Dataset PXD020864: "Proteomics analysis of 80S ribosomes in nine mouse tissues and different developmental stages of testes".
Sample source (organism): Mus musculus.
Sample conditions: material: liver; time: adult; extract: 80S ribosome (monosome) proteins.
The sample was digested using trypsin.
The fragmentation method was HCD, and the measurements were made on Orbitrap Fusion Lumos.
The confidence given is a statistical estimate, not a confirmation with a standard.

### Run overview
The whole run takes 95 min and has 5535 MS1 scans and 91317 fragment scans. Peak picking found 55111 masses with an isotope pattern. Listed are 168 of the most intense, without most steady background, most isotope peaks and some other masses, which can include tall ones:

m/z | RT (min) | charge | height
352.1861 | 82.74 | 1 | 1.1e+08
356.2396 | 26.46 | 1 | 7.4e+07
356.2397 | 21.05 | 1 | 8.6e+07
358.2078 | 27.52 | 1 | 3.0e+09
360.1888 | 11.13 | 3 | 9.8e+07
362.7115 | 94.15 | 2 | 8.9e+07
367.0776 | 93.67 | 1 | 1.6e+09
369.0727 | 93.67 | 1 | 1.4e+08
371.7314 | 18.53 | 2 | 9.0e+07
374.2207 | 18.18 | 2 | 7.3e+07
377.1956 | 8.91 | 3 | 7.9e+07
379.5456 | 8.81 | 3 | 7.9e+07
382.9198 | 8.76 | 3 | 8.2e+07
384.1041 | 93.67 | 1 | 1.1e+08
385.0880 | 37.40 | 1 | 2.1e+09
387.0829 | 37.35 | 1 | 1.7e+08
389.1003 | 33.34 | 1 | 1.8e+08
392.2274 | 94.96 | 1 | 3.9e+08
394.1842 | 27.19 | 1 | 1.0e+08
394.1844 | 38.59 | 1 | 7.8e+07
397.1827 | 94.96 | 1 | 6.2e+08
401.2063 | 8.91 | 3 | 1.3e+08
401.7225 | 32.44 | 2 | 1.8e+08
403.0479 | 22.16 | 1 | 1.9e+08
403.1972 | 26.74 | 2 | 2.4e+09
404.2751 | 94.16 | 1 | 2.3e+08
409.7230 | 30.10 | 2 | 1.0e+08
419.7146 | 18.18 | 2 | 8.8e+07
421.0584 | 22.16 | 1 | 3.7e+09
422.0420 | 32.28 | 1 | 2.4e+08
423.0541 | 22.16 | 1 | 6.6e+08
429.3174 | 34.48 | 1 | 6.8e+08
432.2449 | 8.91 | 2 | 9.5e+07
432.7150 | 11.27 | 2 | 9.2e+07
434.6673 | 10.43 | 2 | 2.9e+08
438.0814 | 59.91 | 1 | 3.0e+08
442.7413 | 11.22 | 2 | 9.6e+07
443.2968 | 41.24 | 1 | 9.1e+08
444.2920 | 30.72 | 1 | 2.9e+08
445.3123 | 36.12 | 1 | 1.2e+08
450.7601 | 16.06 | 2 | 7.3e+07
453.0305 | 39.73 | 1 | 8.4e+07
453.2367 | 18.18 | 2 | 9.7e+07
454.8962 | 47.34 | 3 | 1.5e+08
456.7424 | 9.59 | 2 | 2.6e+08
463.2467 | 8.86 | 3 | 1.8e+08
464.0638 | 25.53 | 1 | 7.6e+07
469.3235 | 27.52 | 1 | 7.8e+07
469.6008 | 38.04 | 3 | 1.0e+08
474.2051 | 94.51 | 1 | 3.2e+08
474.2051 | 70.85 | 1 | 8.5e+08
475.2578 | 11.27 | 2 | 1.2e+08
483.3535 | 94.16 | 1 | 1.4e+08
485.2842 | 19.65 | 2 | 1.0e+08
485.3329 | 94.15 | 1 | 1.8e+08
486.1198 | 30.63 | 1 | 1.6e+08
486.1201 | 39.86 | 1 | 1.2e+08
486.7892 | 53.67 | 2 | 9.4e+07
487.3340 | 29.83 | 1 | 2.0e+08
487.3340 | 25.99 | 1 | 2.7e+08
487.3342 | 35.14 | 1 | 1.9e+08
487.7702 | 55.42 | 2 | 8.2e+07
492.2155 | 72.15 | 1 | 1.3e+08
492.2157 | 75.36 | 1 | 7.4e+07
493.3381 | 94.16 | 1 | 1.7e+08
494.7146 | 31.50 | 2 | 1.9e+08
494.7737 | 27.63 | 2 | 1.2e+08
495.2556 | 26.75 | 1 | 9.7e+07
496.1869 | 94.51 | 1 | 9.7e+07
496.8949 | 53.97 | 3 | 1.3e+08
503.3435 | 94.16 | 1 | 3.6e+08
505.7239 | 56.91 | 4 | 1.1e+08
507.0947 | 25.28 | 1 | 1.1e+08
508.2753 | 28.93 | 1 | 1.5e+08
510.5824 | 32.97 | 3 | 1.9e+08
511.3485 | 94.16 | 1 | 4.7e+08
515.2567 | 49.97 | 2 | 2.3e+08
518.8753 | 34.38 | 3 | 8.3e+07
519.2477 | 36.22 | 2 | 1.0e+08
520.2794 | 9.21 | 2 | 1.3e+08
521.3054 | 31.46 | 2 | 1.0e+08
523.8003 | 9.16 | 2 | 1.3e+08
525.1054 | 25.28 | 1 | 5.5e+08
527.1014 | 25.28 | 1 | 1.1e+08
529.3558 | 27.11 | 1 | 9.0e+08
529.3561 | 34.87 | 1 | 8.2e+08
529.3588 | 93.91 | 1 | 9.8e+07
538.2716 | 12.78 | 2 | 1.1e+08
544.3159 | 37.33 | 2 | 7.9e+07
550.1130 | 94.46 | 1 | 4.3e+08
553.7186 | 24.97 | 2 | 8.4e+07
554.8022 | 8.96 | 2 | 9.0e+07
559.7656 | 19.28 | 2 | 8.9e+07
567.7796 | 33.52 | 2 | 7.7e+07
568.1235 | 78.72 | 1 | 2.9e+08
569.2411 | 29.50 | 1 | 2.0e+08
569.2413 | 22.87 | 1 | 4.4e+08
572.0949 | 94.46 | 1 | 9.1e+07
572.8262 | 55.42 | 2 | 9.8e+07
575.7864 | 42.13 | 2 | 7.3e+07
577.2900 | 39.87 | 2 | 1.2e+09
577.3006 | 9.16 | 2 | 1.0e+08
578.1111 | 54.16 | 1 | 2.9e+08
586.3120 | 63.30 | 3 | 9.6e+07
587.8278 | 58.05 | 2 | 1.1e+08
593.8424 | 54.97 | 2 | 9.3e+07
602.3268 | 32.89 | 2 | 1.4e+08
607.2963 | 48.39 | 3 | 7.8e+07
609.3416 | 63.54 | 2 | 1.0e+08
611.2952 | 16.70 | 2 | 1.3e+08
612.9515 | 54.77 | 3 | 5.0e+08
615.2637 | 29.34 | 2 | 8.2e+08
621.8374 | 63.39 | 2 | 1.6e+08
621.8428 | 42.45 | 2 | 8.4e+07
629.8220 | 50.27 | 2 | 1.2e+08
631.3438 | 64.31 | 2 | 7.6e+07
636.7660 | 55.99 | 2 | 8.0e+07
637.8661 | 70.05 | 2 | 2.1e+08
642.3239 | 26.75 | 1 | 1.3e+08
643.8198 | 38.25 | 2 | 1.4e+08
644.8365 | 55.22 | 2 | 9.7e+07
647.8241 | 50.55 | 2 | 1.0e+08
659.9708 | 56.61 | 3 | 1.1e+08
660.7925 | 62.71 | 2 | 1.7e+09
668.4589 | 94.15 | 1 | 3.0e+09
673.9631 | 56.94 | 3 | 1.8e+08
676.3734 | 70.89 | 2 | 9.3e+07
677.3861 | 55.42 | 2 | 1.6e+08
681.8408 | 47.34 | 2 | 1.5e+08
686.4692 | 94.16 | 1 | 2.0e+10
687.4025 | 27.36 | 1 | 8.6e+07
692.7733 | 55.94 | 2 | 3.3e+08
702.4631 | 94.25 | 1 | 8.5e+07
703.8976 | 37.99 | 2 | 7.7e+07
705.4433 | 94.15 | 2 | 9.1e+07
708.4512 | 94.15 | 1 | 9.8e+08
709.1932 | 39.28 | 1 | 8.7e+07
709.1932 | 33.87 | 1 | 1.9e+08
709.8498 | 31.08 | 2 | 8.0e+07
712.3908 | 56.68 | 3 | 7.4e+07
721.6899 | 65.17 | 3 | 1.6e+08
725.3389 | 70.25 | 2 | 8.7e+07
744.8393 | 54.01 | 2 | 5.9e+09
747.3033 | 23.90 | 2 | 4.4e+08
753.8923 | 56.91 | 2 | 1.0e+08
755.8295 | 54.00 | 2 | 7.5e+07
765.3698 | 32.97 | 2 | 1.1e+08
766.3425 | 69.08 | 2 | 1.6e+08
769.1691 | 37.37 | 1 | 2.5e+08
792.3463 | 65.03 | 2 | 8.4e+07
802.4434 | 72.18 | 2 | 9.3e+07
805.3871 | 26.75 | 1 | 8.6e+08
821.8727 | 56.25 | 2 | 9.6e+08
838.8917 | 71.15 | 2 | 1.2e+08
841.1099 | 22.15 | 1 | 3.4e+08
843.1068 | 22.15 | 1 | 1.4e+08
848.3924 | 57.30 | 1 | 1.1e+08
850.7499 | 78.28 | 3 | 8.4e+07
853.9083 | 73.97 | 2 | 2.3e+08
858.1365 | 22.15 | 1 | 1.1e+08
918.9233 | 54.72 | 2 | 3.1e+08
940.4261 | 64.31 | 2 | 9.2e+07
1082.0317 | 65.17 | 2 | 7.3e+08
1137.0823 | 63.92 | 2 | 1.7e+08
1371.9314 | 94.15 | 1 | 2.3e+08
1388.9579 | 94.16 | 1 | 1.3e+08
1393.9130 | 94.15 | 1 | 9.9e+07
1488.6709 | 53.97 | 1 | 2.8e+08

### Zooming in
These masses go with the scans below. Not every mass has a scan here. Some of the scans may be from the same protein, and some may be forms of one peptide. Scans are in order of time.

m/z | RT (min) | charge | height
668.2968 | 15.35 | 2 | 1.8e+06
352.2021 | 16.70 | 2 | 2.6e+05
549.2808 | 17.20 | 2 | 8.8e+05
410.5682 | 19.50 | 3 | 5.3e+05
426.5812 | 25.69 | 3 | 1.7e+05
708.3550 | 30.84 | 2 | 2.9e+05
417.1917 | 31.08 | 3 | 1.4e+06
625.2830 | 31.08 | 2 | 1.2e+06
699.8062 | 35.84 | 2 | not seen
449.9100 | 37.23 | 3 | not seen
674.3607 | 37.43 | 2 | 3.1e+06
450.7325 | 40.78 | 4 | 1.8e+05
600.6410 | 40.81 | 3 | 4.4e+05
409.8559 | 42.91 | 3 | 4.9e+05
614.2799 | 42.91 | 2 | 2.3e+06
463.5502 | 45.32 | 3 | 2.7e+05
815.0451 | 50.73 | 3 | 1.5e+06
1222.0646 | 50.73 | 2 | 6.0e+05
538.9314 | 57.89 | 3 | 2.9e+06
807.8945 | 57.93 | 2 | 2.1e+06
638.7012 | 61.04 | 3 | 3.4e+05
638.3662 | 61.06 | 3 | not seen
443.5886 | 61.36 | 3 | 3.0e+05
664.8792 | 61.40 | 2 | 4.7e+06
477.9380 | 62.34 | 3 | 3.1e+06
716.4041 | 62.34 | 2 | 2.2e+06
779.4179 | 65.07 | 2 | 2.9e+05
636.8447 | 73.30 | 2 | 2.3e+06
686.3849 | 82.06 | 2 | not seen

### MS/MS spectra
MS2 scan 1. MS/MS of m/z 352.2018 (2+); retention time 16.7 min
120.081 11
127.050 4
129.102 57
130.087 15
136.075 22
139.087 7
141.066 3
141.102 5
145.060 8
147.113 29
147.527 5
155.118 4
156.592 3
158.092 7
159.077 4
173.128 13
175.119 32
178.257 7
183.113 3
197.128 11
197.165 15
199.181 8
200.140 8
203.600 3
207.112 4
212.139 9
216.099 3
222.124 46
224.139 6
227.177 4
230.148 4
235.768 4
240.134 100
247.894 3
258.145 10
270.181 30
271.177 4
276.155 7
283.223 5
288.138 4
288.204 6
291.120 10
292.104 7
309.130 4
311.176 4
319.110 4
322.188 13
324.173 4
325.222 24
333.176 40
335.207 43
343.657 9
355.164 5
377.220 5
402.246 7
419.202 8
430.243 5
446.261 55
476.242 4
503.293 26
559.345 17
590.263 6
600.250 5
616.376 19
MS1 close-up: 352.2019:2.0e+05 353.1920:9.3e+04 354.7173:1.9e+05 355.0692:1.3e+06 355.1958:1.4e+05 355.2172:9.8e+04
Identified fragments:
127.050  b2-H2O
129.102  y1-H2O
130.087  y1-NH3
145.060  b2
147.113  y1
230.148  a3
240.134  b3-H2O
258.145  b3
276.155  y2
333.176  y3
446.261  y4
559.345  y5
Best hit: GSILGEK, 95%

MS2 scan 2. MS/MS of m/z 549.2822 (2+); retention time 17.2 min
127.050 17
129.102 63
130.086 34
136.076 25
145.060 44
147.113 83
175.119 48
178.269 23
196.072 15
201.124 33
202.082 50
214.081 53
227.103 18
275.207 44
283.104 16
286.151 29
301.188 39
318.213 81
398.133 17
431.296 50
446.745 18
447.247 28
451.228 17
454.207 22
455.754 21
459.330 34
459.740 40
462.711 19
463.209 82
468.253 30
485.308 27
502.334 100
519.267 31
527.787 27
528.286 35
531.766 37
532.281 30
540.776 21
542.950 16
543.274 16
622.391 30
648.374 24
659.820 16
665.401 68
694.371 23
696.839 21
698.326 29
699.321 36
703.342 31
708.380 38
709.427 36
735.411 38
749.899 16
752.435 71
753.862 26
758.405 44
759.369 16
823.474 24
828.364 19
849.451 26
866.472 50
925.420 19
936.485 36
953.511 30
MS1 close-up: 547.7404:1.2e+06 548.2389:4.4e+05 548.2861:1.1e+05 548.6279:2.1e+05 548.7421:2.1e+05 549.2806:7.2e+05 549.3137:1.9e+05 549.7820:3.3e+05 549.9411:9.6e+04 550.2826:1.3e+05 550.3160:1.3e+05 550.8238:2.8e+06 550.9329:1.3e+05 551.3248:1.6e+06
Identified fragments:
127.050  b2-H2O
129.102  y1-H2O
130.086  y1-NH3
136.076  imm. Y
145.060  b2
147.113  y1
202.082  internal SN
214.081  b3-H2O
301.188  y2-NH3
318.213  y2
431.296  y3
468.253  y8-H2O(2+)
485.308  y4-NH3
502.334  y4
648.374  y5-NH3
665.401  y5
752.435  y6
849.451  y7-NH3
866.472  y7
936.485  y8-NH3
953.511  y8
Best hit: GSSNSYAIK[+43.0058]K, 90%

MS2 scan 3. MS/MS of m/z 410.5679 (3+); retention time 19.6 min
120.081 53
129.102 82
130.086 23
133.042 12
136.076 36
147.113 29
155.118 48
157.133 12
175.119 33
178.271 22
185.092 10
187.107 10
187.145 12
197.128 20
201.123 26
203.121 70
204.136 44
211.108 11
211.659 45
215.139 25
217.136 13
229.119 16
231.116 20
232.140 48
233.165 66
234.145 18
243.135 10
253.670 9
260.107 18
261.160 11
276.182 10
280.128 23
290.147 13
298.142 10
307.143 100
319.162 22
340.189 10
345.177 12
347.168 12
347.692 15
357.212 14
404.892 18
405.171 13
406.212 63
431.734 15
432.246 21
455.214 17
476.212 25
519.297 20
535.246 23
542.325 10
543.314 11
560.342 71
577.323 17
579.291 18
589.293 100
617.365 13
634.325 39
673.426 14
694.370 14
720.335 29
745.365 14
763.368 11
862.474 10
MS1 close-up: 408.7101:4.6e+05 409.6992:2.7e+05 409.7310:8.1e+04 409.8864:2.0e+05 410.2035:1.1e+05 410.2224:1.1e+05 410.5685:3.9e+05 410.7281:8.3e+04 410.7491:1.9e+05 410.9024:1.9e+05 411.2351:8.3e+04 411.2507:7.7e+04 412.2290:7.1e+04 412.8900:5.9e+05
Identified fragments:
129.102  b2(2+)
130.086  y1-NH3
133.042  imm. C(cam)
147.113  y1
307.143  y2
340.189  internal PLE
347.692  b6-NH3(2+)
404.892  precursor-NH3(3+)
406.212  y3
455.214  internal PLED
519.297  y4
634.325  y5
763.368  y6
Best hit: KKPLEDLVC[+57.0215]K, 99%
Probably co-isolated: VMLEDGR, 2+, precursor 410.20. Ions: y1 175.119, b2 231.116, y2 232.140, y3 347.168, y4 476.212, y5 589.293, y6 720.335

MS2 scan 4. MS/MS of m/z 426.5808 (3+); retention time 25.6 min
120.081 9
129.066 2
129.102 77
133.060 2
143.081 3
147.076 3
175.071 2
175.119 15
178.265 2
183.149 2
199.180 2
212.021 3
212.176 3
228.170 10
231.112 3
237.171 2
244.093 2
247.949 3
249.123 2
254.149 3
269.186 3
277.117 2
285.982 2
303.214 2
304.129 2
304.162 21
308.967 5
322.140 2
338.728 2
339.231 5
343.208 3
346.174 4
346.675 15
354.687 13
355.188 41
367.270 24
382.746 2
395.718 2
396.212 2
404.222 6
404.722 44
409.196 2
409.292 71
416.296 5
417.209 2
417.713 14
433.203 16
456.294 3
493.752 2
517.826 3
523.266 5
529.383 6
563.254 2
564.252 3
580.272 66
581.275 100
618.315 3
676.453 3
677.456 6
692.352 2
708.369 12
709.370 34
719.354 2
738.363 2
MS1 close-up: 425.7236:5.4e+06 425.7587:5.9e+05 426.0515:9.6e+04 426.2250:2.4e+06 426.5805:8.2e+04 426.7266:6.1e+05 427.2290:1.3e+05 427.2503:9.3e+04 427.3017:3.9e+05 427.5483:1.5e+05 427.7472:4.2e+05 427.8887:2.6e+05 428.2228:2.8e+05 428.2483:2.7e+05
Identified fragments: none made
Best hit: not identified

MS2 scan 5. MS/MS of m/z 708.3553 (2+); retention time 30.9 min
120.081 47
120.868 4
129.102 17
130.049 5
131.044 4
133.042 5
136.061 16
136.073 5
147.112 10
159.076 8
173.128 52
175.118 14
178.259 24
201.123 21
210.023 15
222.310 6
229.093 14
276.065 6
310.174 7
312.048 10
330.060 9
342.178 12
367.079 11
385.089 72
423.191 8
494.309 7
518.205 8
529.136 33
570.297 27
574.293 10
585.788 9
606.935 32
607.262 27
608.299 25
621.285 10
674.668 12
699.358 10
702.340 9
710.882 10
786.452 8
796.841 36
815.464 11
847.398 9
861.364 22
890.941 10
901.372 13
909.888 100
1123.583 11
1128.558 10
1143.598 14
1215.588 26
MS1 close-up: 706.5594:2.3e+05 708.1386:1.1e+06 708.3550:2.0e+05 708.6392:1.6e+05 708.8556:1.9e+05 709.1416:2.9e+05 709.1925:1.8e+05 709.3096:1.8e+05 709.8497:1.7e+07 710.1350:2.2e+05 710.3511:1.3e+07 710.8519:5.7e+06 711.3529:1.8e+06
Identified fragments:
129.102  y1-H2O
136.073  imm. Y
147.112  y1
173.128  a2
201.123  b2
310.174  y2
570.297  y4
608.299  y10(2+)
699.358  precursor-H2O(2+)
1128.558  y9
1215.588  y10
Best hit: SISSDEVKPYYK, 90%

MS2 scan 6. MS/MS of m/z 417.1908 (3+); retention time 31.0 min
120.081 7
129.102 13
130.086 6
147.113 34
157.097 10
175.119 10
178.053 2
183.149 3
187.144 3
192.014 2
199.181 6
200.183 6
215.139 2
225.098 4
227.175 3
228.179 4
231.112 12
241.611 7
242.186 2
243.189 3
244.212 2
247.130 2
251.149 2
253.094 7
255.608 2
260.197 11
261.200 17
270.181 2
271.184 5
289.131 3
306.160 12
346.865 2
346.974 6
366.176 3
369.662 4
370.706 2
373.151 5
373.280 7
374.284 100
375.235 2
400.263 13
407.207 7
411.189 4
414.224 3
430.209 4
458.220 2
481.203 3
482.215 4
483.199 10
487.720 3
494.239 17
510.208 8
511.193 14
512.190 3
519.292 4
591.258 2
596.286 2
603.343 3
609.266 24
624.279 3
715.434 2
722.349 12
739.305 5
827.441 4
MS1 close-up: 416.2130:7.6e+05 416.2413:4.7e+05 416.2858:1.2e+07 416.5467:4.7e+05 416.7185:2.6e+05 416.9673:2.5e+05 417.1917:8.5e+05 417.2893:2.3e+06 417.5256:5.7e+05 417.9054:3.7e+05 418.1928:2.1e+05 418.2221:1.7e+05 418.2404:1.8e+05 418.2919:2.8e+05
Identified fragments:
120.081  imm. F
175.119  y1
255.608  b4-H2O(2+)
289.131  y2-NH3
306.160  y2
366.176  internal DHL
369.662  b6-H2O(2+)
373.151  b3-H2O
407.207  y3
411.189  precursor-H2O(3+)
430.209  y7(2+)
481.203  internal DHLD
487.720  y8(2+)
494.239  y4
510.208  b4-H2O
511.193  b4-NH3
591.258  y5-H2O
609.266  y5
624.279  b5-NH3
722.349  y6
739.305  b6-NH3
Best hit: QFDHLDSTMR, 99%

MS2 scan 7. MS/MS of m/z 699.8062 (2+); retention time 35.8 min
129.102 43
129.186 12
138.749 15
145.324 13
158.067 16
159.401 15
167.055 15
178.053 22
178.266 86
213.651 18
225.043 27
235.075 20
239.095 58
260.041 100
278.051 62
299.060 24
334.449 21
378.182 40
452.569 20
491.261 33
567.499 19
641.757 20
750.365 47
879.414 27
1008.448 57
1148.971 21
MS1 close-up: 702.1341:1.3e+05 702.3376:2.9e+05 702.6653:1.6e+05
Identified fragments:
129.102  a2
378.182  y3
491.261  y4
750.365  y6
879.414  y7
1008.448  y8
Best hit: GVSM[+15.9949]EEC[+57.0215]VLC[+57.0215]AK, 90%

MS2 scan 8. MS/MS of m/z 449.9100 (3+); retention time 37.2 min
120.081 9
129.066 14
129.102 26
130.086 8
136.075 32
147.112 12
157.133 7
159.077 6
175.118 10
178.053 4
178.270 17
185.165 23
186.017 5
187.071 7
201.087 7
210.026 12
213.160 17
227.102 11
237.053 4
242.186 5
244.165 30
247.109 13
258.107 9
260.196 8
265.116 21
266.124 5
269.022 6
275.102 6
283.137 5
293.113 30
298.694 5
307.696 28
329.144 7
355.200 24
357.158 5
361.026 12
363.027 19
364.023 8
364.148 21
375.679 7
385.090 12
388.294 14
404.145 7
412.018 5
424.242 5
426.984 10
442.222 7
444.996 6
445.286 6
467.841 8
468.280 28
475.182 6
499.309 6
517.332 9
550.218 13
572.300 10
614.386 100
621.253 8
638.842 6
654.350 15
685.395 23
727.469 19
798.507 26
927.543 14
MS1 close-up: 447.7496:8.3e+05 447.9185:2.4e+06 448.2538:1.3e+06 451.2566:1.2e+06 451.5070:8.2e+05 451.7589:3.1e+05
Identified fragments:
129.066  b2
129.102  y1-H2O
130.086  y1-NH3
136.075  imm. Y
147.112  y1
242.186  y2-H2O
258.107  b3
260.196  y2
298.694  y5-H2O(2+)
307.696  y5(2+)
355.200  internal PEK
364.148  internal YEA
388.294  y3
468.280  internal LPEK
517.332  y4
550.218  b5
614.386  y5
621.253  b6
638.842  y11(2+)
727.469  y6
798.507  y7
927.543  y8
Best hit: AGEYEALPEKLK, 99%

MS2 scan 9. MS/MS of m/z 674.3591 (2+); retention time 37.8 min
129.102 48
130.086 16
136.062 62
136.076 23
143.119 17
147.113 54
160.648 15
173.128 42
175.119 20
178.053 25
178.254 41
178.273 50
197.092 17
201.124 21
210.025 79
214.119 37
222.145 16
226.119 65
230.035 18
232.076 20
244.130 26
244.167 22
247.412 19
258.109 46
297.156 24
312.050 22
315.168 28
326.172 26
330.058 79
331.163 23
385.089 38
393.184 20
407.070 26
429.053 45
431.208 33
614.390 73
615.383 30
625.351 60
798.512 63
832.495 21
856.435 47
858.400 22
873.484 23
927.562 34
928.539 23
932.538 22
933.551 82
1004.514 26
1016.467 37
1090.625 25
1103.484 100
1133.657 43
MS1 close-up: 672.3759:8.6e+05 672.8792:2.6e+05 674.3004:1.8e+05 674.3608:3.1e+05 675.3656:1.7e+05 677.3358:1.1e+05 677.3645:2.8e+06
The same neutral mass as scan 8, in a different charge state. Recurring here: scan 8's b3, y1, y5, y7 and y8.
Identified fragments:
129.102  y1-H2O
130.086  y1-NH3
136.076  imm. Y
147.113  y1
258.109  b3
614.390  y5
798.512  y7
927.562  y8
1090.625  y9
Best hit: AGEYEALPEKLK, 90%

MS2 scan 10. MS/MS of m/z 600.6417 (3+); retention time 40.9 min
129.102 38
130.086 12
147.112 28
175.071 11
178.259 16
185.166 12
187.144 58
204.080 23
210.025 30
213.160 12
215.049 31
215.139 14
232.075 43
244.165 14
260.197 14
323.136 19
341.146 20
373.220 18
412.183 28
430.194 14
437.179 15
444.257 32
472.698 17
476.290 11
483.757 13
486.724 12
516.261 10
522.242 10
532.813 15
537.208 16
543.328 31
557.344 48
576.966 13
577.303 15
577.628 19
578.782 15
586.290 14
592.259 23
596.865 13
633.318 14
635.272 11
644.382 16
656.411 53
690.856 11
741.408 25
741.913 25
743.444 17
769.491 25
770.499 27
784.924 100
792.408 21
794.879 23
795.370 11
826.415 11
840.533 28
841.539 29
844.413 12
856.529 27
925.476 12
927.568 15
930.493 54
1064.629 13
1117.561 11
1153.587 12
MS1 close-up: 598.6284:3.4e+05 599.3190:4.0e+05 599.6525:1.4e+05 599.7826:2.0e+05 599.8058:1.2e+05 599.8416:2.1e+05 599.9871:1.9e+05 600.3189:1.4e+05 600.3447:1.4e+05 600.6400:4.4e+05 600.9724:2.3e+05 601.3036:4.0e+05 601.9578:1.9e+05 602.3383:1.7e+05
Identified fragments:
129.102  y1-H2O
130.086  y1-NH3
147.112  y1
204.080  a2
232.075  b2
260.197  y2
437.179  b8(2+)
472.698  b9(2+)
532.813  y9(2+)
543.328  y4
576.966  y15(3+)
577.303  y15(3+)+i
596.865  y10(2+)
644.382  y5
741.408  y13(2+)
741.913  y13(2+)+i
743.444  y6
784.924  y14(2+)
856.529  y7
927.568  y8
1064.629  y9
Best hit: AC[+57.0215]SSSDKHALVTPWLK, 99%
Probably co-isolated: ETQALVLAPTR, 2+, precursor 599.84. Ions: y3 373.220, b4 430.194, y4 444.257, y5 557.344, y6 656.411, y7 769.491, y8 840.533

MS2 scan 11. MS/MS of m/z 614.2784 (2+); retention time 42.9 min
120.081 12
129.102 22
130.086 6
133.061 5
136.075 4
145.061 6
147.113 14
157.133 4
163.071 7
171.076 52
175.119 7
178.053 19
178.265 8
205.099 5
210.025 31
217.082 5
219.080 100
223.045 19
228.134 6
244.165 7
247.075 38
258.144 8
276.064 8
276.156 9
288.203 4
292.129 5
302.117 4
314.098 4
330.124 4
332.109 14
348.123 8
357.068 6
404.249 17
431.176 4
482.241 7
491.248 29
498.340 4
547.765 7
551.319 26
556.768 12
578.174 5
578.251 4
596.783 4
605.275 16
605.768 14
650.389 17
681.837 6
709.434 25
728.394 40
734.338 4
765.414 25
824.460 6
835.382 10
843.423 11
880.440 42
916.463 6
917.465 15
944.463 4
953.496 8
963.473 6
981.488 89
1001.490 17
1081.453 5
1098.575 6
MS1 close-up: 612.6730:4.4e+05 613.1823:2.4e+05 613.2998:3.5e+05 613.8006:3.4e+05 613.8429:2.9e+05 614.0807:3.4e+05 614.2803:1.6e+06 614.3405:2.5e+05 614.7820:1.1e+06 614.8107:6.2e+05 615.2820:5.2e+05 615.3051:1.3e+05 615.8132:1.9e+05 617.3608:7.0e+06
Identified fragments:
120.081  imm. F
129.102  y1-H2O
130.086  y1-NH3
147.113  y1
217.082  internal TD
219.080  a2
247.075  b2
258.144  y2-H2O
276.156  y2
314.098  internal TDD-H2O
332.109  internal TDD
348.123  b3
404.249  y3
431.176  internal TDDV
482.241  y8-H2O(2+)
491.248  y8(2+)
547.765  y9-H2O(2+)
551.319  y4
556.768  y9(2+)
578.174  b5
605.275  precursor-H2O(2+)
605.768  precursor-NH3(2+)
650.389  y5
765.414  y6
880.440  y7
963.473  y8-H2O
981.488  y8
1081.453  b9
Best hit: DMTDDVFKEK, 99%
Probably co-isolated: LNGTDPEDVIR, 2+, precursor 614.81. Ions: y1 175.119, b2 228.134, y2 288.203, y6 728.394, y7 843.423, y8 944.463, y9 1001.490

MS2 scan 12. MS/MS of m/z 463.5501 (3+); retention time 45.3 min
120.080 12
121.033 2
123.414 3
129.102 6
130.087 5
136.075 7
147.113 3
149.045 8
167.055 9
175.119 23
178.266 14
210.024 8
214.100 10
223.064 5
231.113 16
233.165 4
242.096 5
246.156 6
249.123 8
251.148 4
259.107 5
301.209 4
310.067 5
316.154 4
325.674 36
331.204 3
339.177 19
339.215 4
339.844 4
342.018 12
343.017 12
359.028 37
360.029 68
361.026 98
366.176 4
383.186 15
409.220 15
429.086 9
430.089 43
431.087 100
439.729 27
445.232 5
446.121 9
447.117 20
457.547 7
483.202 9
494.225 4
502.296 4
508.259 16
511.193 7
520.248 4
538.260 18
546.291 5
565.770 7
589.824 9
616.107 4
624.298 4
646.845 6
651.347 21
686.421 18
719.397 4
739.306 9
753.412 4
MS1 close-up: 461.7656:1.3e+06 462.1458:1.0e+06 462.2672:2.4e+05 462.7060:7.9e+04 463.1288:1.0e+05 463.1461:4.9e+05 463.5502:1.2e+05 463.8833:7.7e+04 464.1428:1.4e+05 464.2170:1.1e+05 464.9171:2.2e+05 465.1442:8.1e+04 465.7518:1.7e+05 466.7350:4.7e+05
Identified fragments:
120.080  imm. F
175.119  y1
231.113  a2
259.107  b2
325.674  y5(2+)
339.177  y8(3+)
366.176  internal DHL
383.186  y6(2+)
439.729  y7(2+)
445.232  y3-NH3
457.547  precursor-H2O(3+)
483.202  a4
508.259  y8(2+)
511.193  b4
565.770  y9(2+)
739.306  b6
Best hit: [-17.0265]-QFDHLDSTMRR, 99%

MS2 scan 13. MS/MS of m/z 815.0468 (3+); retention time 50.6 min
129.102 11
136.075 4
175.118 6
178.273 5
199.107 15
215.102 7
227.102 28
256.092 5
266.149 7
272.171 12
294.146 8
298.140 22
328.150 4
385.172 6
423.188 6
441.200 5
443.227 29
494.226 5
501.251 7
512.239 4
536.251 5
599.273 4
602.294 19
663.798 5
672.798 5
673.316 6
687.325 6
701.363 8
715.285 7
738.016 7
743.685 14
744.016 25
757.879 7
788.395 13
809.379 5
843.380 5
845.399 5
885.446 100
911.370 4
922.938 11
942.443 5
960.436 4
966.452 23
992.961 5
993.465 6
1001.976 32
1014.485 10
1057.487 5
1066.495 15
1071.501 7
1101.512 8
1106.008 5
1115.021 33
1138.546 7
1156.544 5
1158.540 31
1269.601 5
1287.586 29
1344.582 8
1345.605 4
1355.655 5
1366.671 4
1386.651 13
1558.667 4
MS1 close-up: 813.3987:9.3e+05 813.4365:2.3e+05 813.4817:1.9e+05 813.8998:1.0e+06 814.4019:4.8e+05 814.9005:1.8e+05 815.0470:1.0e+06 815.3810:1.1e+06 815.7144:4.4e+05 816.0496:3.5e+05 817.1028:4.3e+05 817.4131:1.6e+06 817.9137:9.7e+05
Identified fragments:
136.075  imm. Y
175.118  y1
199.107  internal TP
215.102  b2
227.102  internal PE
294.146  b3-H2O
298.140  internal PEA
328.150  internal TPE
385.172  internal PEAS
423.188  b4-H2O
441.200  b4
443.227  y7(2+)
494.226  b5-H2O
501.251  y3
512.239  b5
599.273  b6
602.294  y4
701.363  y5
743.685  y21(3+)
744.016  y21(3+)+i
757.879  y13(2+)
788.395  y6
809.379  precursor-NH3(3+)
885.446  y7
911.370  b10-H2O
922.938  y17(2+)
966.452  y18(2+)
992.961  y19-H2O(2+)
993.465  y19-NH3(2+)
1001.976  y19(2+)
1014.485  y8
1057.487  b11
1066.495  y20(2+)
1101.512  y9
1106.008  y21-H2O(2+)
1115.021  y21(2+)
1138.546  b12-H2O
1156.544  b12
1158.540  y10
1287.586  y11
1386.651  y12
1558.667  b16
Best hit: [+42.0106]-ATPEASGSGEKVEGSEPSVTYYR, 99%

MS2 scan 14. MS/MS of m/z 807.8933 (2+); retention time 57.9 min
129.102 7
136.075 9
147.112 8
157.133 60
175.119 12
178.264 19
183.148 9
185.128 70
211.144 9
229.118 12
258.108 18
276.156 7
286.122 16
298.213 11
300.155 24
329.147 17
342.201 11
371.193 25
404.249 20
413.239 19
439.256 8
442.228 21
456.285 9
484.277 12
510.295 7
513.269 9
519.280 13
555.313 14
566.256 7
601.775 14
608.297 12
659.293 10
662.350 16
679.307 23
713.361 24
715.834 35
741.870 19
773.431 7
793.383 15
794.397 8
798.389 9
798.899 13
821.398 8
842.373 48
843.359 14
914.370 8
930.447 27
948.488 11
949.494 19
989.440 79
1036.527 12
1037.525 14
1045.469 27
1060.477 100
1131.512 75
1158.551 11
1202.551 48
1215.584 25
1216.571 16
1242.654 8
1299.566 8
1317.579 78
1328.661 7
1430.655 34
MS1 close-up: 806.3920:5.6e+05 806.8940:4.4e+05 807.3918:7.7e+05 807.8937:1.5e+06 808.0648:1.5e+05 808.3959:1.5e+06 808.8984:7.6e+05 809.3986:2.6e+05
Identified fragments:
129.102  y1-H2O
136.075  imm. Y
147.112  y1
157.133  a2
185.128  b2
229.118  internal LD
258.108  internal DAA
276.156  y2
298.213  b3
300.155  internal LDA
329.147  internal DAAA
342.201  internal LLD
371.193  internal LDAA
404.249  y3
413.239  b4
456.285  a5
484.277  b5
519.280  y4
555.313  b6
566.256  y9(2+)
601.775  y10(2+)
659.293  y11(2+)
679.307  y5
715.834  y12(2+)
842.373  y6
989.440  y7
1060.477  y8
1131.512  y9
1202.551  y10
1299.566  y11-H2O
1317.579  y11
1430.655  y12
Best hit: ALLDAAAFYC[+57.0215]DKEK, 99%

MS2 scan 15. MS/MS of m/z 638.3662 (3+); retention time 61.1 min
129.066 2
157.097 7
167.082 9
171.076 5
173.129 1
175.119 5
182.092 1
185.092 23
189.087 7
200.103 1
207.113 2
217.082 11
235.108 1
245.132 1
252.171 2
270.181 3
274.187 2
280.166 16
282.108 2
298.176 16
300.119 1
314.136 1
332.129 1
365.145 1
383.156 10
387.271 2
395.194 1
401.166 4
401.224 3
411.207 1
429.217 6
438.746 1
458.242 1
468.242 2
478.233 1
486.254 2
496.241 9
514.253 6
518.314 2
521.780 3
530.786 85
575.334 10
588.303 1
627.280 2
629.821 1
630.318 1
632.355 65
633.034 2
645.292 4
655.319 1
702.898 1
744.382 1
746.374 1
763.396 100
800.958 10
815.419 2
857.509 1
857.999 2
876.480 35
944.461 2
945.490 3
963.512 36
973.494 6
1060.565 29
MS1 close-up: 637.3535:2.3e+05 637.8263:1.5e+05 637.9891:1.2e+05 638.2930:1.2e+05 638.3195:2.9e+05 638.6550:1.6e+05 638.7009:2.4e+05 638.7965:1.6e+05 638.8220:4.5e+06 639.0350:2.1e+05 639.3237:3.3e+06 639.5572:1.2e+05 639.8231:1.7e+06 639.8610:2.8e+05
Identified fragments:
175.119  y1
182.092  b2-H2O
200.103  b2
702.898  y11(2+)
800.958  y13(2+)
Best hit: QALPVQWLHRPLLEGR, 90%
Probably co-isolated: TDPSIMGGMIVR, 2+, precursor 638.82. Ions: b2 217.082, y2 274.187, b3 314.136, y3 387.271, b4 401.166, b5 514.253, y4 518.314, y5 575.334, y6 632.355, b6 645.292, y7 763.396, y8 876.480, y9 963.512, y10 1060.565

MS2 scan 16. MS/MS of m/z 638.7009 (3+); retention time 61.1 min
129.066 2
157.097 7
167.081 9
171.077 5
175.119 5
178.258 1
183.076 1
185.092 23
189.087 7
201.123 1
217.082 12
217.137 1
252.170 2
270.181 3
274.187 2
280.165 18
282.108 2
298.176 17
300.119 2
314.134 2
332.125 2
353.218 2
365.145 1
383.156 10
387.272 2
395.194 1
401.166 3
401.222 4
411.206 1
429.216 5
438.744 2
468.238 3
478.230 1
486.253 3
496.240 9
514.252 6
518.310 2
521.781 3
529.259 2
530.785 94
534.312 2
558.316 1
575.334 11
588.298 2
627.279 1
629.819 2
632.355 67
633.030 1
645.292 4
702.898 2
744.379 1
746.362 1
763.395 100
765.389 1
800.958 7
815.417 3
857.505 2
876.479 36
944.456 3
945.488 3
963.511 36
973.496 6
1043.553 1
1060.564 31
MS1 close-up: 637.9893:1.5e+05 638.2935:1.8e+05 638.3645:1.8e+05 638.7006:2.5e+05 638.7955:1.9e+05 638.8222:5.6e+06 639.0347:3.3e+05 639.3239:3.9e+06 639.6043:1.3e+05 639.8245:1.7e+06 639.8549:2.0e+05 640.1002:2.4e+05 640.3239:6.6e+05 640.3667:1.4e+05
Identified fragments:
175.119  y1
183.076  b2-NH3
632.355  precursor-H2O(3+)
702.898  y11(2+)
800.958  y13(2+)
857.505  y14(2+)
Best hit: QALPVQWLHRPLLEGR picked at isotope +1, 45%

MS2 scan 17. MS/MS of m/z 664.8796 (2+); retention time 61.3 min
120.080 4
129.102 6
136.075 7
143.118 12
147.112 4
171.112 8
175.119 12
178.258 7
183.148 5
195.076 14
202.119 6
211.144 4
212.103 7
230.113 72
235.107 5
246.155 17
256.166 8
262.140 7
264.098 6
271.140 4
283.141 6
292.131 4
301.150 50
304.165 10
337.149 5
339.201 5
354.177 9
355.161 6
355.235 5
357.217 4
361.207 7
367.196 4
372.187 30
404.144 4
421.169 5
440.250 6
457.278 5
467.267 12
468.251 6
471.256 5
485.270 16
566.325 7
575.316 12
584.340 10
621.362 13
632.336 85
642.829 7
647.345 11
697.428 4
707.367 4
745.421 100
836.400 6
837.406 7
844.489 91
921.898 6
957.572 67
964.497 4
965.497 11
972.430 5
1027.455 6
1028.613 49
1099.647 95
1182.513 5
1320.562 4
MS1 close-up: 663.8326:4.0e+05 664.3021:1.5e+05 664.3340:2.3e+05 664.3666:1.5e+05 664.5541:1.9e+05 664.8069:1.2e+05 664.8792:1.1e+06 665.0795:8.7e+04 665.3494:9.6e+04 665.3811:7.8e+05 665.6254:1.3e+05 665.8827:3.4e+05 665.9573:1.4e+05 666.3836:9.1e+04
Identified fragments:
143.118  internal LG-CO
171.112  internal LG
175.119  y1
202.119  a2
212.103  b2-H2O
230.113  b2
246.155  y2
256.166  internal AAL
271.140  internal QAA
283.141  b3-H2O
301.150  b3
354.177  b4-H2O
355.161  b4-NH3
355.235  internal AALV
372.187  b4
457.278  a5
471.256  y4-NH3
485.270  b5
566.325  b6-H2O
575.316  y5
584.340  b6
632.336  y6
697.428  b7
745.421  y7
844.489  y8
957.572  y9
1028.613  y10
1099.647  y11
Best hit: TQAALVLGSLEAR, 99%

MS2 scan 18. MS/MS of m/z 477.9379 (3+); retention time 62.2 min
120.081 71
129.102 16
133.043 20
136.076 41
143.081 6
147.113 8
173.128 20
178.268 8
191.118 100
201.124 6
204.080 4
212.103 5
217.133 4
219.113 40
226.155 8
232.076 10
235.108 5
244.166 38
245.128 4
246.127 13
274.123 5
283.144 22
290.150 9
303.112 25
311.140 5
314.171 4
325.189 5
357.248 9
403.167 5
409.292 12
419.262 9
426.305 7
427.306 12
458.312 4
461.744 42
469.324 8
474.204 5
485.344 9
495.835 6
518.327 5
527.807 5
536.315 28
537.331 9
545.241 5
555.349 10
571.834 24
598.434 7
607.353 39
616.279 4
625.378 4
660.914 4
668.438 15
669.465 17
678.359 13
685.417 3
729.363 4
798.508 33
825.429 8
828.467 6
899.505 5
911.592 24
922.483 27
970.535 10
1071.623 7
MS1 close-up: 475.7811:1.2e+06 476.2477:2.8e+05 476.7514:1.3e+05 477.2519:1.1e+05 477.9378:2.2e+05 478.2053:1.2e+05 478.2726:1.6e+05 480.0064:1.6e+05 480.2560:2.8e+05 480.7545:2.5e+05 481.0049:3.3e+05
Identified fragments:
120.081  imm. F
129.102  y1-H2O
133.043  imm. C(cam)
143.081  internal AA
147.113  y1
191.118  a2
204.080  internal AC[+57.0215]-CO
219.113  b2
226.155  y2-H2O
232.076  internal AC[+57.0215]
244.166  y2
246.127  internal C[+57.0215]L-CO
274.123  internal C[+57.0215]L
290.150  b3
303.112  internal AAC[+57.0215]
314.171  internal LEA
357.248  y3
403.167  internal C[+57.0215]LE
426.305  internal AIKL
474.204  internal AC[+57.0215]LE
485.344  y4
527.807  y9-NH3(2+)
536.315  y9(2+)
571.834  y10(2+)
598.434  y5
607.353  y11(2+)
669.465  y6
798.508  y7
911.592  y8
1071.623  y9
Best hit: AFAAC[+57.0215]LEAIKLPK, 99%

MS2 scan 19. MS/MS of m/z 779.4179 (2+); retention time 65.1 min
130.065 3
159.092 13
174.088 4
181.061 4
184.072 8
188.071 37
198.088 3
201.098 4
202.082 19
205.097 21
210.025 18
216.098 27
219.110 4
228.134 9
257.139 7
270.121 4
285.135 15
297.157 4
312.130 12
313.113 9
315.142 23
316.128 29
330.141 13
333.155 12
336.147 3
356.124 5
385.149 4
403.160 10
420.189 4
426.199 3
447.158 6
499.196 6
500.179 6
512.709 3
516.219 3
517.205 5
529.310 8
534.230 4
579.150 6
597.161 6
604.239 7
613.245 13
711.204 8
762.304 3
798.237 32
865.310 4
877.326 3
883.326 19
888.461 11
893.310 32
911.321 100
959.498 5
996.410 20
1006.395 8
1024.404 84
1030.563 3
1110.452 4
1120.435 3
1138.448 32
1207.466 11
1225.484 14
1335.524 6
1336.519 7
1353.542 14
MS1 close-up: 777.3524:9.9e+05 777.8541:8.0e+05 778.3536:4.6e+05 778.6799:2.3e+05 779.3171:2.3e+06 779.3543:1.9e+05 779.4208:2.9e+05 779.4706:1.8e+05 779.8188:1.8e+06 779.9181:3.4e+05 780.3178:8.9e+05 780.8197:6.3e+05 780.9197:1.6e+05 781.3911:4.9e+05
Identified fragments:
529.310  y4
888.461  y7
959.498  y8
Best hit: LGLDSLAPFDPKER, 60%

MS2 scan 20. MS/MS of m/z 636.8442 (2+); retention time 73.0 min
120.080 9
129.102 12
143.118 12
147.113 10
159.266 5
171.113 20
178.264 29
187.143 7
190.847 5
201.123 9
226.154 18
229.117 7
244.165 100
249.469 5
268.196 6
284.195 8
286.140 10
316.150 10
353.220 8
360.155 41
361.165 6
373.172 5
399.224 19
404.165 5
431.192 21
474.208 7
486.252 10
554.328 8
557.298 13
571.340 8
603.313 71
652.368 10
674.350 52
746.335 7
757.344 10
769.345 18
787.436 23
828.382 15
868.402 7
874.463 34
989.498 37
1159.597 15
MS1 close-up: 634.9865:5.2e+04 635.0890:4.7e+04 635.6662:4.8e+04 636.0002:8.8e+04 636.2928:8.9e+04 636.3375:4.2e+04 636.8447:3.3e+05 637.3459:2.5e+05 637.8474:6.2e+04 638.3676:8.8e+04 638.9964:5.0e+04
Identified fragments:
120.080  imm. F
129.102  y1-H2O
143.118  a2
147.113  y1
171.113  b2
201.123  internal SL
226.154  y2-H2O
229.117  internal LD
244.165  y2
284.195  b3
286.140  internal GLD
316.150  internal LDS
360.155  internal PFD
373.172  internal GLDS
399.224  b4
431.192  internal APFD
486.252  b5
603.313  y5
652.368  b7-H2O
674.350  y6
787.436  y7
874.463  y8
989.498  y9
1159.597  y11
Best hit: LGLDSLAPFDPK, 99%

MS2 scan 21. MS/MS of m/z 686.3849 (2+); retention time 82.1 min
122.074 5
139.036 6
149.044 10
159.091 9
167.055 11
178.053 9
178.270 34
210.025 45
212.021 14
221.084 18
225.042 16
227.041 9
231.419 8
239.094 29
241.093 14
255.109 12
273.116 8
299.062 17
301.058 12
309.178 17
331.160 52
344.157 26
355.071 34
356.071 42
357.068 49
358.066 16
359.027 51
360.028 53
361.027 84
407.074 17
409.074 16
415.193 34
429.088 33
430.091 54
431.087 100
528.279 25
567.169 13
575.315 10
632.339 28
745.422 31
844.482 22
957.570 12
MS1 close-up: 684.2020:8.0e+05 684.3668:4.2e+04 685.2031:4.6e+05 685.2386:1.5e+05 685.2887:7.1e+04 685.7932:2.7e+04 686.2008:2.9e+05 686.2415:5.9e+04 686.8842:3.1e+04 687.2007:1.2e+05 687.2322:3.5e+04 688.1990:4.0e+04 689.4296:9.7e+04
Relative to scan 17, the neutral mass is about 43.01 Da heavier. The peaks in common include scan 17's y5, y6, y7, y8 and y9. Shifted by that mass: scan 17's b2 to 273.116, b3 to 344.157, b4 to 415.193, b5 to 528.279.
Identified fragments:
255.109  b2-H2O
273.116  b2
344.157  b3
415.193  b4
528.279  b5
575.315  y5
632.339  y6
745.422  y7
844.482  y8
957.570  y9
Best hit: [+43.0058]-TQAALVLGSLEAR, 90%

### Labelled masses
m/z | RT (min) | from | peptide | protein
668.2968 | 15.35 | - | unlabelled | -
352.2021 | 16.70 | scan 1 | GSILGEK | Ltn1 (or a close relative)
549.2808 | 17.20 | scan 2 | GSSNSYAIK[+43.0058]K | Rps5
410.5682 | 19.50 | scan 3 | KKPLEDLVC[+57.0215]K | Ltn1
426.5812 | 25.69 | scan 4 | unlabelled | -
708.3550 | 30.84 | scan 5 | SISSDEVKPYYK | Ltn1
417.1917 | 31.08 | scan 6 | QFDHLDSTMR | Ftcd
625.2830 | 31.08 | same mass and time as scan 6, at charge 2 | QFDHLDSTMR | Ftcd
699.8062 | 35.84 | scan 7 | GVSM[+15.9949]EEC[+57.0215]VLC[+57.0215]AK | Ftcd
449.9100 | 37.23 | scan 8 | AGEYEALPEKLK | Ftcd
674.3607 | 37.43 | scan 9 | AGEYEALPEKLK | Ftcd
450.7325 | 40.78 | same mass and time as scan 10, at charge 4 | AC[+57.0215]SSSDKHALVTPWLK | Ltn1
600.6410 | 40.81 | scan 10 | AC[+57.0215]SSSDKHALVTPWLK | Ltn1
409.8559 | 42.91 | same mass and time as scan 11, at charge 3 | DMTDDVFKEK | Ftcd
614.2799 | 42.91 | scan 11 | DMTDDVFKEK | Ftcd
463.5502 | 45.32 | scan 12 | [-17.0265]-QFDHLDSTMRR | Ftcd
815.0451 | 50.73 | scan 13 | [+42.0106]-ATPEASGSGEKVEGSEPSVTYYR | Cyb5b
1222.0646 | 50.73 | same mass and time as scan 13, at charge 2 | [+42.0106]-ATPEASGSGEKVEGSEPSVTYYR | Cyb5b
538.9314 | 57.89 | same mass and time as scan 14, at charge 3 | ALLDAAAFYC[+57.0215]DKEK | Ftcd
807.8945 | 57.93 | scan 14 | ALLDAAAFYC[+57.0215]DKEK | Ftcd
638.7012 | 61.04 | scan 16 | QALPVQWLHRPLLEGR picked at isotope +1 (only a guess) | Ltn1, if the peptide is right
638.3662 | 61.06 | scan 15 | QALPVQWLHRPLLEGR | Ltn1
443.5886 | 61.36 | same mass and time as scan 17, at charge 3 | TQAALVLGSLEAR | Ftcd
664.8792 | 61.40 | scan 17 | TQAALVLGSLEAR | Ftcd
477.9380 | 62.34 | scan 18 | AFAAC[+57.0215]LEAIKLPK | Ftcd
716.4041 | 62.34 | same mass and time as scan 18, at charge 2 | AFAAC[+57.0215]LEAIKLPK | Ftcd
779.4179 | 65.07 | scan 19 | LGLDSLAPFDPKER (uncertain) | Ftcd, if the peptide is right
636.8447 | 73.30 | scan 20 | LGLDSLAPFDPK | Ftcd
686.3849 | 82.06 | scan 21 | [+43.0058]-TQAALVLGSLEAR | Ftcd

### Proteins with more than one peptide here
- Scans 1, 3, 5, 10 and 15: 5 peptides of E3 ubiquitin-protein ligase listerin (Ltn1, Q6A009). These scans cover residues 587-596, 722-744, 958-973 and 1099-1110 of its 1767 residues. 1 of the peptides could also come from a close relative. Scan 16 may belong here too.
- Scans 6, 7, 8, 9, 11, 12, 14, 17, 18, 20 and 21: 9 peptides of Formimidoyltransferase-cyclodeaminase (Ftcd, Q91XD4). These scans cover residues 98-109, 143-154, 277-290, 307-318, 383-393, 415-427, 504-513 and 527-539 of its 541 residues. Scan 19 may belong here too.